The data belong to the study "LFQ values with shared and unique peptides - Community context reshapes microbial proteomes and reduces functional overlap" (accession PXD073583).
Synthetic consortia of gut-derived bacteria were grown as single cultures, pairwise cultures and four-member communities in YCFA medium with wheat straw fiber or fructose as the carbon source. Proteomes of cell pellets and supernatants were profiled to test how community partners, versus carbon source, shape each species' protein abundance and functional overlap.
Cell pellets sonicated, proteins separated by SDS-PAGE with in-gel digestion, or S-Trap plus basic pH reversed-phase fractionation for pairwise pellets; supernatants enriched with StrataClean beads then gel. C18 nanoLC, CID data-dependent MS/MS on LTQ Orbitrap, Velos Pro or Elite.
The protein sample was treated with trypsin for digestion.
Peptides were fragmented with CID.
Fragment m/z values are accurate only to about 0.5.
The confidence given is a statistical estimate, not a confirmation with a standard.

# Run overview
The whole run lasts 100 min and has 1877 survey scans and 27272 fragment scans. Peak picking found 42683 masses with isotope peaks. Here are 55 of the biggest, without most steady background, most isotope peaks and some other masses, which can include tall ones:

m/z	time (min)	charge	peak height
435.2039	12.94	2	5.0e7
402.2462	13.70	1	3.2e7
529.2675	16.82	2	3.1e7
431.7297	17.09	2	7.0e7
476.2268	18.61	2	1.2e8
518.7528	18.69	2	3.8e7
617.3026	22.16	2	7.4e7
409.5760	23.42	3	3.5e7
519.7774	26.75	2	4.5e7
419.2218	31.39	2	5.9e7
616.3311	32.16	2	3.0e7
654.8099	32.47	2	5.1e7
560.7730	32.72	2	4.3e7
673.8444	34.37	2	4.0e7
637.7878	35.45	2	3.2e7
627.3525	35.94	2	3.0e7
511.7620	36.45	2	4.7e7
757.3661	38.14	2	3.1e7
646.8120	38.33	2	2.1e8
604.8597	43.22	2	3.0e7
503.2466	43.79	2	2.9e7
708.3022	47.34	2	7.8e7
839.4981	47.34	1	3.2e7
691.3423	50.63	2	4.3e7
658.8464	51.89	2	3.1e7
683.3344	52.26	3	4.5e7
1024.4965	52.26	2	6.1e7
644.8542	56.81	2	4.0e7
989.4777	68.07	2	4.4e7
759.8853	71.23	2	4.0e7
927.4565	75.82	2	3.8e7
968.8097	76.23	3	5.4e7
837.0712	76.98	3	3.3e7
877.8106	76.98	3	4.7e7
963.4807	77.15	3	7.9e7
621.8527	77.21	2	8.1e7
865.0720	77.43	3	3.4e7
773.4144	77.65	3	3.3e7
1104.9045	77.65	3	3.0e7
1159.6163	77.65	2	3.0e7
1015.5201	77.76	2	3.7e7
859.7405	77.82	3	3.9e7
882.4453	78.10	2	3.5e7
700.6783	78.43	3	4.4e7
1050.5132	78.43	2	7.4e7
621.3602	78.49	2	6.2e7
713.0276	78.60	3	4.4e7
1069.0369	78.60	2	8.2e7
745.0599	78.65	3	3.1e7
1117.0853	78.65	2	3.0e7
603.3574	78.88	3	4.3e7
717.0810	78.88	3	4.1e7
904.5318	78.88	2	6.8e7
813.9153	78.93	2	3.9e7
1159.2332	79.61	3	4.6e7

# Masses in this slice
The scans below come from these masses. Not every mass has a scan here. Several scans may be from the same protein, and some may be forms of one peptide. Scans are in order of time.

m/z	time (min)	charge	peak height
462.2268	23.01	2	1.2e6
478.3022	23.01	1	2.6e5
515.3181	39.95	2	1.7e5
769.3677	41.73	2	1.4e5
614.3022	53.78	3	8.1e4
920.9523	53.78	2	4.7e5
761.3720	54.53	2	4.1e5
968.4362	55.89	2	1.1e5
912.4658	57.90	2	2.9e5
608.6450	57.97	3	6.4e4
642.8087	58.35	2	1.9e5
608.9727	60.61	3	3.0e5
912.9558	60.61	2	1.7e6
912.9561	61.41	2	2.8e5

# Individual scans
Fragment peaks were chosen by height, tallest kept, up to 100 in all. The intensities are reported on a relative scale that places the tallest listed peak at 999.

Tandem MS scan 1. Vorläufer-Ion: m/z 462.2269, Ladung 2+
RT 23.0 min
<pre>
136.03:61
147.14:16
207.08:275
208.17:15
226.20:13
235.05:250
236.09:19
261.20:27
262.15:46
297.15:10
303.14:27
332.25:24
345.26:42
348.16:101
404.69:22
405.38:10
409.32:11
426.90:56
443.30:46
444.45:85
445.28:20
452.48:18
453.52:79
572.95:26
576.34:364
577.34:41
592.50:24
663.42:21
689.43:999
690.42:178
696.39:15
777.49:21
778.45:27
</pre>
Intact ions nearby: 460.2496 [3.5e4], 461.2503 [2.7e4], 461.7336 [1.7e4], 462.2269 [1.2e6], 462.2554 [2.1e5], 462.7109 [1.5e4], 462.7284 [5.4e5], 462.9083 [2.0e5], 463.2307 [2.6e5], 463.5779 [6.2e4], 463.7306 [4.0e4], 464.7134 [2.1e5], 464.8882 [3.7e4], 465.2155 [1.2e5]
Fragment assignments:
147.14,y1
261.20,y2
332.25,y3
576.34,y5
689.43,y6
345.26,y6++
426.90,y7++
235.05,b2
348.16,b3
592.50,b5
663.42,b6
777.49,b7
443.30,y4-H2O
444.45,y4-NH3
207.08,a2
453.52,parent-H2O++
136.03,imm(Y)
577.34,y5 isotope
690.42,y6 isotope
Proposed peptides:
1. AYIDEANK (99%)
Source protein: ABC-type glycerol-3-phosphate transport system, substrate-binding protein (SAMN02745229_03866, A0A1M6F844, Butyrivibrio fibrisolvens)

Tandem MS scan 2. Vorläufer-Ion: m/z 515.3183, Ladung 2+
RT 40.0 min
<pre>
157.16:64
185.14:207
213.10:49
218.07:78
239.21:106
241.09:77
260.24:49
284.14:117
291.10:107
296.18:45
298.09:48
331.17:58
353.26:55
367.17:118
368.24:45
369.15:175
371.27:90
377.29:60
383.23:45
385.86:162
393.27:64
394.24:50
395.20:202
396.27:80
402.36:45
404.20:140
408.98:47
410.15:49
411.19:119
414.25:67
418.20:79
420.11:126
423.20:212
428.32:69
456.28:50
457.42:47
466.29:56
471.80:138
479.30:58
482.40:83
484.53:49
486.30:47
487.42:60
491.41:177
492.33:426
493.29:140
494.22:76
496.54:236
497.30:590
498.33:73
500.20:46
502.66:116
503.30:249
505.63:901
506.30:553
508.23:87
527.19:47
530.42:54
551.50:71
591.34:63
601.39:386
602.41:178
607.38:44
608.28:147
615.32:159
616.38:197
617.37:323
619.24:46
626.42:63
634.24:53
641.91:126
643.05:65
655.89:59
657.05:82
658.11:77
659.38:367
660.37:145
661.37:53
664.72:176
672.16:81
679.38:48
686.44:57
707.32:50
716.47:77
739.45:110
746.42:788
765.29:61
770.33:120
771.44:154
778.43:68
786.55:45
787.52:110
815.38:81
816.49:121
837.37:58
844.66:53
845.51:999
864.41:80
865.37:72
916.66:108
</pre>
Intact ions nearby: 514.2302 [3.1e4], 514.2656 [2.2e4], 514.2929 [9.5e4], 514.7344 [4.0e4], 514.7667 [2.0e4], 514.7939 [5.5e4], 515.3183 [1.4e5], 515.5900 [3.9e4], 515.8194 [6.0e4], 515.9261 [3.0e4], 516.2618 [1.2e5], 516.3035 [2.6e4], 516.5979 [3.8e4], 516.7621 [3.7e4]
Fragment assignments:
291.10,y3
404.20,y4
503.30,y5
602.41,y6
659.38,y7
746.42,y8
845.51,y9
423.20,y9++
916.66,y10
185.14,b2
284.14,b3
371.27,b4
428.32,b5
626.42,b7
739.45,b8
486.30,y5-NH3
353.26,b4-H2O
410.15,b5-H2O
608.28,b7-H2O
157.16,a2
506.30,parent-H2O++
660.37,y7 isotope
Proposed peptides:
1. IAVSGVVISGK (99%)
Source protein: PmbA protein (SAMN02745229_01035, A0A1M5WJE8, Butyrivibrio fibrisolvens)

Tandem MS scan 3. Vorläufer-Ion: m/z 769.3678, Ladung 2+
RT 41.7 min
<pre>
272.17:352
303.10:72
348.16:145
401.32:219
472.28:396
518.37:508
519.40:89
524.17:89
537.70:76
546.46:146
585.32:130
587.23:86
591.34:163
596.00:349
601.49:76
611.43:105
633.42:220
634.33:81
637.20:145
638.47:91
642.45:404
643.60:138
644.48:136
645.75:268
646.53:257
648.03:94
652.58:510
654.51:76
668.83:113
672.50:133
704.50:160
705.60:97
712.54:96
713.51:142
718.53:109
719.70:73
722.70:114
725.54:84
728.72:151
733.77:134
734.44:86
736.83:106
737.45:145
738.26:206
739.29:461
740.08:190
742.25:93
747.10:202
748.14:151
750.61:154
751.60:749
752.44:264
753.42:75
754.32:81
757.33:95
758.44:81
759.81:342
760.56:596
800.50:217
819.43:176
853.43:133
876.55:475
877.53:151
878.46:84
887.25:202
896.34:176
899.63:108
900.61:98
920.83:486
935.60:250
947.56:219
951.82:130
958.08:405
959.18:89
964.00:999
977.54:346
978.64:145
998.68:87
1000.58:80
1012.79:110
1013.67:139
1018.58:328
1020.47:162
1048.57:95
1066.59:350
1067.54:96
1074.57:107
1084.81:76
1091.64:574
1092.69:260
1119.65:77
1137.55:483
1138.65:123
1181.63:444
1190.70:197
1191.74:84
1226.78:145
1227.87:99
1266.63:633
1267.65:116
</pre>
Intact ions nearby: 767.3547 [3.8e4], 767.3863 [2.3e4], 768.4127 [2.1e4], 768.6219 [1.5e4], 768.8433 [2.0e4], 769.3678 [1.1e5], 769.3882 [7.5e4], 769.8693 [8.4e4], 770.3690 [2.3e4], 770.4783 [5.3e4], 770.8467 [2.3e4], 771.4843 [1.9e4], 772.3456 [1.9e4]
Fragment assignments:
272.17,y2
401.32,y3
472.28,y4
585.32,y5
642.45,y6
713.51,y7
800.50,y8
947.56,y9
1018.58,y10
1181.63,y11
648.03,y12++
591.34,b6
1066.59,b11
1137.55,b12
1266.63,b13
1000.58,y10-H2O
1048.57,b11-H2O
1119.65,b12-H2O
760.56,parent-H2O++
643.60,y6 isotope
1067.54,b11 isotope
1138.65,b12 isotope
1267.65,b13 isotope
Proposed peptides:
1. GDAIYAM(ox)SAGIAEPR (99%)
Source protein: ABC-type glycerol-3-phosphate transport system, substrate-binding protein (SAMN02745229_03866, A0A1M6F844, Butyrivibrio fibrisolvens)

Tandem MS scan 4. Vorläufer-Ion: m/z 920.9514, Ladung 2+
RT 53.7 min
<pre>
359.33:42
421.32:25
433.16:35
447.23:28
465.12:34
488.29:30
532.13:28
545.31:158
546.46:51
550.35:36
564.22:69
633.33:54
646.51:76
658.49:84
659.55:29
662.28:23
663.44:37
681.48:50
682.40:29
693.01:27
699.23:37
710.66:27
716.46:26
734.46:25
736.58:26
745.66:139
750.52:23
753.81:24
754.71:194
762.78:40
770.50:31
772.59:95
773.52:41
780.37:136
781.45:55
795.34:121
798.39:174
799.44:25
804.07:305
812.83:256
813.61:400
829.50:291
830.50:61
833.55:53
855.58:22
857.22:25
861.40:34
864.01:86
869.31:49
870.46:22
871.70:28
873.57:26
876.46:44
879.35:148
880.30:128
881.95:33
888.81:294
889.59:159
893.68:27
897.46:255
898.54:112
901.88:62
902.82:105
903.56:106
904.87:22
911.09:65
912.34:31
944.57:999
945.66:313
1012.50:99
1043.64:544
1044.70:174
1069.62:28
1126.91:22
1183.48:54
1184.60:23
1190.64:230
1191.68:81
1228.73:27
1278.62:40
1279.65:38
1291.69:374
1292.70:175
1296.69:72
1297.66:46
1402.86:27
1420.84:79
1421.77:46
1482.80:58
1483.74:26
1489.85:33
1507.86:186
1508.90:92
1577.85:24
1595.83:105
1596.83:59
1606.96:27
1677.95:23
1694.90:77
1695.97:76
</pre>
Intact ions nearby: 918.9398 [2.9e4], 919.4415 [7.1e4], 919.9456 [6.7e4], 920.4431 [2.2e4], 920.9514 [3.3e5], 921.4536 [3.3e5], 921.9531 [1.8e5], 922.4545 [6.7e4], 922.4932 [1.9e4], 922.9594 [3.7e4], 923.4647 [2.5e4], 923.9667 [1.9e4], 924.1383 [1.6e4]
Fragment assignments:
359.33,y3
488.29,y4
545.31,y5
658.49,y6
772.59,y7
829.50,y8
944.57,y9
1043.64,y10
1190.64,y11
1291.69,y12
646.51,y12++
1420.84,y13
1507.86,y14
754.71,y14++
1606.96,y15
804.07,y15++
421.32,b4
550.35,b5
798.39,b7
897.46,b8
1012.50,b9
1069.62,b10
1183.48,b11
1296.69,b12
1482.80,b14
1595.83,b15
1694.90,b16
1489.85,y14-H2O
745.66,y14-H2O++
633.33,b6-H2O
780.37,b7-H2O
879.35,b8-H2O
1278.62,b12-H2O
1577.85,b15-H2O
546.46,y5 isotope
659.55,y6 isotope
773.52,y7 isotope
781.45,b7-H2O isotope
799.44,b7 isotope
830.50,y8 isotope
898.54,b8 isotope
945.66,y9 isotope
1044.70,y10 isotope
1184.60,b11 isotope
1191.68,y11 isotope
1292.70,y12 isotope
1297.66,b12 isotope
1421.77,y13 isotope
1483.74,b14 isotope
1508.90,y14 isotope
1596.83,b15 isotope
1695.97,b16 isotope
Proposed peptides:
1. YAVSETM(ox)VN(deam)GNLGEIVK (98%)
Source protein: PmbA protein (SAMN02745229_01035, A0A1M5WJE8, Butyrivibrio fibrisolvens)

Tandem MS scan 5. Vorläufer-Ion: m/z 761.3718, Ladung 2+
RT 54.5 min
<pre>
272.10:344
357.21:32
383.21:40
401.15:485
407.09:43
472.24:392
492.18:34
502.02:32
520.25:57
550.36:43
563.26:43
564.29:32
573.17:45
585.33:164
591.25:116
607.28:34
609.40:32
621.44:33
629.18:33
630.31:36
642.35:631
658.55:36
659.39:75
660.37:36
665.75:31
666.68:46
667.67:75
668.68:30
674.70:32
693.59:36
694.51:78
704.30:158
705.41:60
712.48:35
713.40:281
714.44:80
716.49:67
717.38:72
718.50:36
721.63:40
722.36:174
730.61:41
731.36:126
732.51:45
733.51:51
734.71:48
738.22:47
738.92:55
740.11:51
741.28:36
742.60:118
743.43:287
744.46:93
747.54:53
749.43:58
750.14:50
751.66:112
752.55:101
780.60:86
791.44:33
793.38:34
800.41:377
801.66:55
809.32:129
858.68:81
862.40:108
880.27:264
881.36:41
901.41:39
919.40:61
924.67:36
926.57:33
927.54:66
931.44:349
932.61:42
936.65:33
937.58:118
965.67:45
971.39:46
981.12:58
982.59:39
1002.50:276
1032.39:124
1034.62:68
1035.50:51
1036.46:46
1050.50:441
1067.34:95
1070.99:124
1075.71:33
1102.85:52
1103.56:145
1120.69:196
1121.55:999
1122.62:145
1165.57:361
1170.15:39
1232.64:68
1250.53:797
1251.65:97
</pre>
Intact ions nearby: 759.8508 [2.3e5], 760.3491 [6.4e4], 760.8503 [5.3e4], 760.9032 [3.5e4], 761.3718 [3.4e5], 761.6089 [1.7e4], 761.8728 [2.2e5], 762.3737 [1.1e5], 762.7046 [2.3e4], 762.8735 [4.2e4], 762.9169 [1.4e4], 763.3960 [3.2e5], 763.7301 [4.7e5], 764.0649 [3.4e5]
Against scan 3, the neutral mass is about 15.99 Da lighter. Recurring here: that scan's b6, y2, y3, y4, y5, y6, y7 and y8. Moved by the same mass: scan 3's b11 to 1050.50, b12 to 1121.55, b13 to 1250.53, y9 to 931.44, y10 to 1002.50.
Fragment assignments:
272.10,y2
401.15,y3
472.24,y4
585.33,y5
642.35,y6
713.40,y7
800.41,y8
931.44,y9
1002.50,y10
1165.57,y11
357.21,b4
520.25,b5
591.25,b6
722.36,b7
809.32,b8
880.27,b9
1050.50,b11
1121.55,b12
1250.53,b13
383.21,y3-H2O
573.17,b6-H2O
704.30,b7-H2O
862.40,b9-H2O
919.40,b10-H2O
1032.39,b11-H2O
1103.56,b12-H2O
1232.64,b13-H2O
492.18,a5
563.26,a6
705.41,b7-H2O isotope
714.44,y7 isotope
881.36,b9 isotope
932.61,y9 isotope
1122.62,b12 isotope
1251.65,b13 isotope
Proposed peptides:
1. GDAIYAMSAGIAEPR (99%)
Source protein: ABC-type glycerol-3-phosphate transport system, substrate-binding protein (SAMN02745229_03866, A0A1M6F844, Butyrivibrio fibrisolvens)

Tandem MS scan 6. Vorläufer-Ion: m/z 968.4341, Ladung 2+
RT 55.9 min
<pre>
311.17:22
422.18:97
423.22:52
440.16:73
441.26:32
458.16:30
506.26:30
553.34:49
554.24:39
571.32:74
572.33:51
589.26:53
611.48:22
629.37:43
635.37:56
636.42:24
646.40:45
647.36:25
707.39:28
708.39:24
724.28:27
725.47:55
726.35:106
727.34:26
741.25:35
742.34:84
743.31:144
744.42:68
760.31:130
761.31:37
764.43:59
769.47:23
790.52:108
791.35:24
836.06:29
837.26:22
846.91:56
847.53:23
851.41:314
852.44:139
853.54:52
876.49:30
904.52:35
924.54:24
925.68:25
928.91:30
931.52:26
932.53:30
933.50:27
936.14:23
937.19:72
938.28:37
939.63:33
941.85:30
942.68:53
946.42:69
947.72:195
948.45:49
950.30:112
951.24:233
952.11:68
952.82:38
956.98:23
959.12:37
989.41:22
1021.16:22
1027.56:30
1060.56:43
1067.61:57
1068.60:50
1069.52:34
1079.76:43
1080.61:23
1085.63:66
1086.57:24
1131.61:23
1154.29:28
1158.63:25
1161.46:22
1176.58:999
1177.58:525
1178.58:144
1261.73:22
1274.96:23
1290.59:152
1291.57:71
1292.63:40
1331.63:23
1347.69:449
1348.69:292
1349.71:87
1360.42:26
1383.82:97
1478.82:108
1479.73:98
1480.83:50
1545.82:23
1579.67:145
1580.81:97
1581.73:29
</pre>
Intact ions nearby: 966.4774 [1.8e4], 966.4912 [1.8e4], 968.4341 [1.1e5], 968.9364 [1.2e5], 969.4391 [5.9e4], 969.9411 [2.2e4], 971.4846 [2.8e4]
Fragment assignments:
506.26,y4
635.37,y5
764.43,y6
851.41,y7
1176.58,y10
1290.59,y11
1347.69,y12
1478.82,y13
1579.67,y14
790.52,y14++
846.91,y15++
458.16,b4
589.26,b5
646.40,b6
760.31,b7
1085.63,b10
946.42,y8-H2O
1158.63,y10-H2O
440.16,b4-H2O
571.32,b5-H2O
629.37,b6-NH3
742.34,b7-H2O
743.31,b7-NH3
1067.61,b10-H2O
636.42,y5 isotope
744.42,b7-NH3 isotope
761.31,b7 isotope
852.44,y7 isotope
1086.57,b10 isotope
1177.58,y10 isotope
1291.57,y11 isotope
1348.69,y12 isotope
1479.73,y13 isotope
1580.81,y14 isotope
Proposed peptides:
1. ENITMGNPDISEEDMIK (99%)
Source protein: ATP-binding cassette, subfamily B (SAMN02745229_04035, A0A1M6G6A0, Butyrivibrio fibrisolvens)

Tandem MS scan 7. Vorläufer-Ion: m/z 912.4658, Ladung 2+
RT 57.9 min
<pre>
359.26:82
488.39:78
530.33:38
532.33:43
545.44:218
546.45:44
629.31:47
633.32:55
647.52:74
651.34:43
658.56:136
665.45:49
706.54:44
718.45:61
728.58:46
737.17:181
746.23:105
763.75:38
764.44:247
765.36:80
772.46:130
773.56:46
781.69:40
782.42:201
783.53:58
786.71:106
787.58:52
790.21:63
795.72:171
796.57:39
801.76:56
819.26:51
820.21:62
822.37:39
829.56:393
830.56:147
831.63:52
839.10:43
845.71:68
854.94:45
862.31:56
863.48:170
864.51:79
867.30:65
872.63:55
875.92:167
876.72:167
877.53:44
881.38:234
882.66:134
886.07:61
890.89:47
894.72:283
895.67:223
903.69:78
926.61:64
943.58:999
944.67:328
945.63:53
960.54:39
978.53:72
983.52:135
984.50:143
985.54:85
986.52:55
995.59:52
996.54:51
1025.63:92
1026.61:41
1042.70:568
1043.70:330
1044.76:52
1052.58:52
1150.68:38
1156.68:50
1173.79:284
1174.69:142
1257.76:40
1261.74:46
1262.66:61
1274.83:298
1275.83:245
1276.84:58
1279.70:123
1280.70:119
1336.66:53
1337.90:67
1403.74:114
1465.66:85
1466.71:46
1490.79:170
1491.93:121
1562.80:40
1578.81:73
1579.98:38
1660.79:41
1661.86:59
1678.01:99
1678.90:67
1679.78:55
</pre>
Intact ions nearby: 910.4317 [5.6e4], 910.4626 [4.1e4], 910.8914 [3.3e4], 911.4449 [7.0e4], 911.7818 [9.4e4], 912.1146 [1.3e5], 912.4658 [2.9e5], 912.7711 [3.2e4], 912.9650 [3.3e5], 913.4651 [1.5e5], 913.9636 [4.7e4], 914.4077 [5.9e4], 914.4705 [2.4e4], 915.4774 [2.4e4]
Compared with scan 4, this peptide measures about 16.97 Da lighter. Shared peaks include that scan's y3, y4, y5, y6, y7 and y8. Moved by the same mass: scan 4's b9 to 995.59, b10 to 1052.58, b12 to 1279.70, b14 to 1465.66, b15 to 1578.81.
Fragment assignments:
359.26,y3
488.39,y4
545.44,y5
658.56,y6
772.46,y7
829.56,y8
943.58,y9
1042.70,y10
1173.79,y11
1274.83,y12
1403.74,y13
1490.79,y14
746.23,y14++
795.72,y15++
651.34,b6
782.42,b7
881.38,b8
995.59,b9
1052.58,b10
1279.70,b12
1336.66,b13
1465.66,b14
1578.81,b15
1678.01,b16
926.61,y9-NH3
1025.63,y10-NH3
1156.68,y11-NH3
1257.76,y12-NH3
737.17,y14-H2O++
786.71,y15-H2O++
532.33,b5-H2O
633.32,b6-H2O
764.44,b7-H2O
863.48,b8-H2O
978.53,b9-NH3
1261.74,b12-H2O
1262.66,b12-NH3
903.69,parent-H2O++
546.45,y5 isotope
773.56,y7 isotope
783.53,b7 isotope
830.56,y8 isotope
864.51,b8-H2O isotope
944.67,y9 isotope
1026.61,y10-NH3 isotope
1043.70,y10 isotope
1174.69,y11 isotope
1275.83,y12 isotope
1280.70,b12 isotope
1466.71,b14 isotope
1491.93,y14 isotope
1579.98,b15 isotope
1678.90,b16 isotope
Proposed peptides:
1. YAVSETMVNGNLGEIVK (99%)
Source protein: PmbA protein (SAMN02745229_01035, A0A1M5WJE8, Butyrivibrio fibrisolvens)

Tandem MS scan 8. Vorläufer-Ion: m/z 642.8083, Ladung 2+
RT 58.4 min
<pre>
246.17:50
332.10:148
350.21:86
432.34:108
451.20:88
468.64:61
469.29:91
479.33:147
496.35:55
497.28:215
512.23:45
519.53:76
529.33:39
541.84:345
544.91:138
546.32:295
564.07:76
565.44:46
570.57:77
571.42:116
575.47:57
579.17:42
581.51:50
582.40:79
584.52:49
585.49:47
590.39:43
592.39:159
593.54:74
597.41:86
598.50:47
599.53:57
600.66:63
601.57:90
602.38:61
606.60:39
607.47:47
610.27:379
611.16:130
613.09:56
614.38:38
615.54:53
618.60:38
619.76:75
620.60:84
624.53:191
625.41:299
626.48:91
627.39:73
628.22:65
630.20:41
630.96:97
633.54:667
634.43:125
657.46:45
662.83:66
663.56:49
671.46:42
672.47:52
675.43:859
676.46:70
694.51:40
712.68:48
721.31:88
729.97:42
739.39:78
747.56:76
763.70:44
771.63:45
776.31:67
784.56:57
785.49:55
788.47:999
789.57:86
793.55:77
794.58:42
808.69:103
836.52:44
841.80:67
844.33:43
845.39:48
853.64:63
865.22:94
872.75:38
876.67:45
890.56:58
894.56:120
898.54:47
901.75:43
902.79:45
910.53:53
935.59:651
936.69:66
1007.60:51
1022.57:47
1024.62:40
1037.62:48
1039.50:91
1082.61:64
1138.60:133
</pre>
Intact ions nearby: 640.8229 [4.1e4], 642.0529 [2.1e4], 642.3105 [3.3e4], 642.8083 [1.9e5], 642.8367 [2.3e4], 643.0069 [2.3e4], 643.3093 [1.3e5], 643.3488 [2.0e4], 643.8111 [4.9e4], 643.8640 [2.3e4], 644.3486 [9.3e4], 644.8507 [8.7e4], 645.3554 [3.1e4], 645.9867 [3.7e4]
Fragment assignments:
246.17,y2
432.34,y4
546.32,y5
675.43,y6
788.47,y7
935.59,y8
1082.61,y9
541.84,y9++
350.21,b3
497.28,b4
610.27,b5
739.39,b6
910.53,b8
1039.50,b9
1138.60,b10
529.33,y5-NH3
657.46,y6-H2O
332.10,b3-H2O
479.33,b4-H2O
592.39,b5-H2O
721.31,b6-H2O
1022.57,b9-NH3
469.29,a4
582.40,a5
633.54,parent-H2O++
593.54,b5-H2O isotope
611.16,b5 isotope
676.46,y6 isotope
789.57,y7 isotope
936.69,y8 isotope
Proposed peptides:
1. N(deam)SFFIENGEVK (99%)
Source protein: PmbA protein (SAMN02745229_01035, A0A1M5WJE8, Butyrivibrio fibrisolvens)

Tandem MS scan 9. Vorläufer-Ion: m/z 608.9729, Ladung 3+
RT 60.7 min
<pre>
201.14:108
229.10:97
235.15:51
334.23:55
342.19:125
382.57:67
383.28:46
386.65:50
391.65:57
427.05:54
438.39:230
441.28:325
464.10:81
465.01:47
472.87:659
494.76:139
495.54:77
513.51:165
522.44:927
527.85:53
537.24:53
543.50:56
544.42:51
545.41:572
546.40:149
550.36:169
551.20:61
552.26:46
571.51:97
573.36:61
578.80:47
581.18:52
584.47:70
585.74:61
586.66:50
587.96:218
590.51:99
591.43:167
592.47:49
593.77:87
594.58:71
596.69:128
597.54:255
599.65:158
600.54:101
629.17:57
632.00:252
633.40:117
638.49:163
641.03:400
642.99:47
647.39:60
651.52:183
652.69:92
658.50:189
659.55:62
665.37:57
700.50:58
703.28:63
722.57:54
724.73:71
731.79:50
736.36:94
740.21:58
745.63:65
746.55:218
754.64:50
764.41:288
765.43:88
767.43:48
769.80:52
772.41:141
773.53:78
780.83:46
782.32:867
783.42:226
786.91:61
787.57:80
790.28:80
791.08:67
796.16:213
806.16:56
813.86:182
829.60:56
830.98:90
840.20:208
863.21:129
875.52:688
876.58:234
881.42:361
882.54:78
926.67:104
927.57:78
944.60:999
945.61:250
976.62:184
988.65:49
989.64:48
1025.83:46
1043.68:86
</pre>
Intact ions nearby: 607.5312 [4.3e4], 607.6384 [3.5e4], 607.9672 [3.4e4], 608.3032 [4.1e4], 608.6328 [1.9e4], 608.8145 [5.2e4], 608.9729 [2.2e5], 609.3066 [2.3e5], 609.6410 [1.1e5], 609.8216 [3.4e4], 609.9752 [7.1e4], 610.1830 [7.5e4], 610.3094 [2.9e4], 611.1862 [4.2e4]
Against scan 7, the neutral mass is about 0.98 Da heavier. The peaks in common include scan 7's b7, b8, y5, y6, y7, y8, y14++ and y15++.
Fragment assignments:
545.41,y5
658.50,y6
772.41,y7
829.60,y8
944.60,y9
472.87,y9++
1043.68,y10
522.44,y10++
587.96,y11++
638.49,y12++
746.55,y14++
796.16,y15++
235.15,b2
334.23,b3
550.36,b5
651.52,b6
782.32,b7
881.42,b8
441.28,b8++
641.03,b12++
840.20,b16++
513.51,y10-H2O++
633.40,b6-H2O
764.41,b7-H2O
632.00,b12-H2O++
546.40,y5 isotope
551.20,b5 isotope
652.69,b6 isotope
659.55,y6 isotope
765.43,b7-H2O isotope
773.53,y7 isotope
783.42,b7 isotope
882.54,b8 isotope
945.61,y9 isotope
Proposed peptides:
1. YAVSETMVN(deam)GNLGEIVK (98%)
Source protein: PmbA protein (SAMN02745229_01035, A0A1M5WJE8, Butyrivibrio fibrisolvens)

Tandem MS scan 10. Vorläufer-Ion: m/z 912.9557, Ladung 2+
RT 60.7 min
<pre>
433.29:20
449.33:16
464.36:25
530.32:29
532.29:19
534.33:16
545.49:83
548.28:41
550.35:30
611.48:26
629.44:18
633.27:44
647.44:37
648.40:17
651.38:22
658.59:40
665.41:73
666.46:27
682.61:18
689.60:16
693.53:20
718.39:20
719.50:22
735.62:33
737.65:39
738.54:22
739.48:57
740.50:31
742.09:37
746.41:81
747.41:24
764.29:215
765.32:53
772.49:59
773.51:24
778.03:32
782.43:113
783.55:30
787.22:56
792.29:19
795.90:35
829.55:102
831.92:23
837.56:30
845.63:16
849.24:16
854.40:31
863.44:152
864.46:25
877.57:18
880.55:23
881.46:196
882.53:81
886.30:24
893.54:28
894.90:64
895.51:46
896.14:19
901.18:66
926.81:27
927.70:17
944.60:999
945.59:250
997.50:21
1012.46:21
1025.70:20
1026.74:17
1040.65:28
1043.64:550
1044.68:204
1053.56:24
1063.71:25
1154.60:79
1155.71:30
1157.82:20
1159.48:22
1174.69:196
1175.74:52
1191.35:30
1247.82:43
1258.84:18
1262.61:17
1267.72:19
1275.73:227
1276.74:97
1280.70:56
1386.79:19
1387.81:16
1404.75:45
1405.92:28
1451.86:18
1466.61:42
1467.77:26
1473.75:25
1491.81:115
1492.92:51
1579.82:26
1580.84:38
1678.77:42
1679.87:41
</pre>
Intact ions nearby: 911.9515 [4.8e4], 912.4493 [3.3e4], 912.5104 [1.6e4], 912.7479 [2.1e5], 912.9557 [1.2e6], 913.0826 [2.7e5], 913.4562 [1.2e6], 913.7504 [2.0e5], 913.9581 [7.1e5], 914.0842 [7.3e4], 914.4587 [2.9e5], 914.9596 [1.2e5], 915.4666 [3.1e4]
The same neutral mass as scan 9, at another charge and at about the same time. Recurring here: that scan's b8, y5, y6, y7, y8, y9, y10 and y14++.
Fragment assignments:
545.49,y5
658.59,y6
772.49,y7
829.55,y8
944.60,y9
1043.64,y10
1174.69,y11
1275.73,y12
1404.75,y13
1491.81,y14
746.41,y14++
550.35,b5
651.38,b6
782.43,b7
881.46,b8
1053.56,b10
1280.70,b12
1579.82,b15
1025.70,y10-H2O
1386.79,y13-H2O
1473.75,y14-H2O
532.29,b5-H2O
633.27,b6-H2O
764.29,b7-H2O
863.44,b8-H2O
1262.61,b12-H2O
765.32,b7-H2O isotope
773.51,y7 isotope
783.55,b7 isotope
864.46,b8-H2O isotope
882.53,b8 isotope
945.59,y9 isotope
1044.68,y10 isotope
1175.74,y11 isotope
1276.74,y12 isotope
1405.92,y13 isotope
1492.92,y14 isotope
Proposed peptides:
1. YAVSETMVN(deam)GNLGEIVK (98%)
Source protein: PmbA protein (SAMN02745229_01035, A0A1M5WJE8, Butyrivibrio fibrisolvens)

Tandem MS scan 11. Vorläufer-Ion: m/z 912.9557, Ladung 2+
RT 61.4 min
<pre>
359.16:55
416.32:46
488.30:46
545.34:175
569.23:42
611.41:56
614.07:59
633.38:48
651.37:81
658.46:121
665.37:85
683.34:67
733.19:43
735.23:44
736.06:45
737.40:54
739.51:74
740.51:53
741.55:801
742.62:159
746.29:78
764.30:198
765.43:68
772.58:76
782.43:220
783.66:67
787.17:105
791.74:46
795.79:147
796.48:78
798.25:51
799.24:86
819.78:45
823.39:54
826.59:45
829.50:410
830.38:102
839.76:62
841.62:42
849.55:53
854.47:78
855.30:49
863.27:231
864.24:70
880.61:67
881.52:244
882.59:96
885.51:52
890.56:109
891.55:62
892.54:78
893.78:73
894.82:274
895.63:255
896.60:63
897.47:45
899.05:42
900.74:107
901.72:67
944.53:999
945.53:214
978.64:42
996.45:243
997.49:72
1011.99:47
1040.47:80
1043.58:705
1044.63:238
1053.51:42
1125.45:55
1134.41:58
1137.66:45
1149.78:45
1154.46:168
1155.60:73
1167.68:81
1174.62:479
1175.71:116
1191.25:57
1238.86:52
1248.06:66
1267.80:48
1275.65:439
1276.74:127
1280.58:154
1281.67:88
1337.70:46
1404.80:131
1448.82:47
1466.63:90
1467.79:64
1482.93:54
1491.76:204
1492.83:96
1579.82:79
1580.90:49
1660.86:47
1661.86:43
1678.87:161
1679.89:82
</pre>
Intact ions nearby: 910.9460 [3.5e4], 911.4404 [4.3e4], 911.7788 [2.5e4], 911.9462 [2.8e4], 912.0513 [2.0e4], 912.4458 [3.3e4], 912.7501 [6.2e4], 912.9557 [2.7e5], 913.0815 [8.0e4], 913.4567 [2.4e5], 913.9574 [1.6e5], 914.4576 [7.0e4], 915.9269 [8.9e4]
Same precursor as scan 10. Shared peaks include scan 10's y7, y8, y9, y10, y11, y12, y13 and y14.
Fragment assignments:
359.16,y3
488.30,y4
545.34,y5
658.46,y6
772.58,y7
829.50,y8
944.53,y9
1043.58,y10
1174.62,y11
1275.65,y12
1404.80,y13
1491.76,y14
651.37,b6
782.43,b7
881.52,b8
996.45,b9
1053.51,b10
1280.58,b12
1337.70,b13
1466.63,b14
1579.82,b15
1678.87,b16
787.17,y15-H2O++
633.38,b6-H2O
764.30,b7-H2O
1660.86,b16-H2O
765.43,b7-H2O isotope
830.38,y8 isotope
882.59,b8 isotope
945.53,y9 isotope
997.49,b9 isotope
1044.63,y10 isotope
1175.71,y11 isotope
1276.74,y12 isotope
1281.67,b12 isotope
1467.79,b14 isotope
1492.83,y14 isotope
1580.90,b15 isotope
1679.89,b16 isotope
Proposed peptides:
1. YAVSETMVN(deam)GNLGEIVK (99%)
Source protein: PmbA protein (SAMN02745229_01035, A0A1M5WJE8, Butyrivibrio fibrisolvens)

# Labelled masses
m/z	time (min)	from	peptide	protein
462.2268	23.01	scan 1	AYIDEANK	ABC-type glycerol-3-phosphate transport system, substrate-binding protein (A0A1M6F844)
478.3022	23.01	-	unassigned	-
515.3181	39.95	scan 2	IAVSGVVISGK	PmbA protein (A0A1M5WJE8)
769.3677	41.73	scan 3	GDAIYAM(ox)SAGIAEPR	ABC-type glycerol-3-phosphate transport system, substrate-binding protein (A0A1M6F844)
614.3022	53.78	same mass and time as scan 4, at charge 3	YAVSETM(ox)VN(deam)GNLGEIVK	PmbA protein (A0A1M5WJE8)
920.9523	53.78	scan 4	YAVSETM(ox)VN(deam)GNLGEIVK	PmbA protein (A0A1M5WJE8)
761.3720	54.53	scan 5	GDAIYAMSAGIAEPR	ABC-type glycerol-3-phosphate transport system, substrate-binding protein (A0A1M6F844)
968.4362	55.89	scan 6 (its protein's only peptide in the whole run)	ENITMGNPDISEEDMIK	ATP-binding cassette, subfamily B (A0A1M6G6A0) (rests on one peptide)
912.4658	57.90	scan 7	YAVSETMVNGNLGEIVK	PmbA protein (A0A1M5WJE8)
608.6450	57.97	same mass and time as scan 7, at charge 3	YAVSETMVNGNLGEIVK	PmbA protein (A0A1M5WJE8)
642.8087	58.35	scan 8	N(deam)SFFIENGEVK	PmbA protein (A0A1M5WJE8)
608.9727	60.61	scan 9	YAVSETMVN(deam)GNLGEIVK	PmbA protein (A0A1M5WJE8)
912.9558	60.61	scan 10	YAVSETMVN(deam)GNLGEIVK	PmbA protein (A0A1M5WJE8)
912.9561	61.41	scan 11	YAVSETMVN(deam)GNLGEIVK	PmbA protein (A0A1M5WJE8)

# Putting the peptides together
- Scans 1, 3 and 5: 2 peptides of ABC-type glycerol-3-phosphate transport system, substrate-binding protein (SAMN02745229_03866, A0A1M6F844, Butyrivibrio fibrisolvens). These scans cover residues 193-207 and 483-490 of its 490 residues.
- Scans 2, 4, 7, 8, 9, 10 and 11: 3 peptides of PmbA protein (SAMN02745229_01035, A0A1M5WJE8, Butyrivibrio fibrisolvens). These scans cover residues 375-402 and 422-432 of its 432 residues.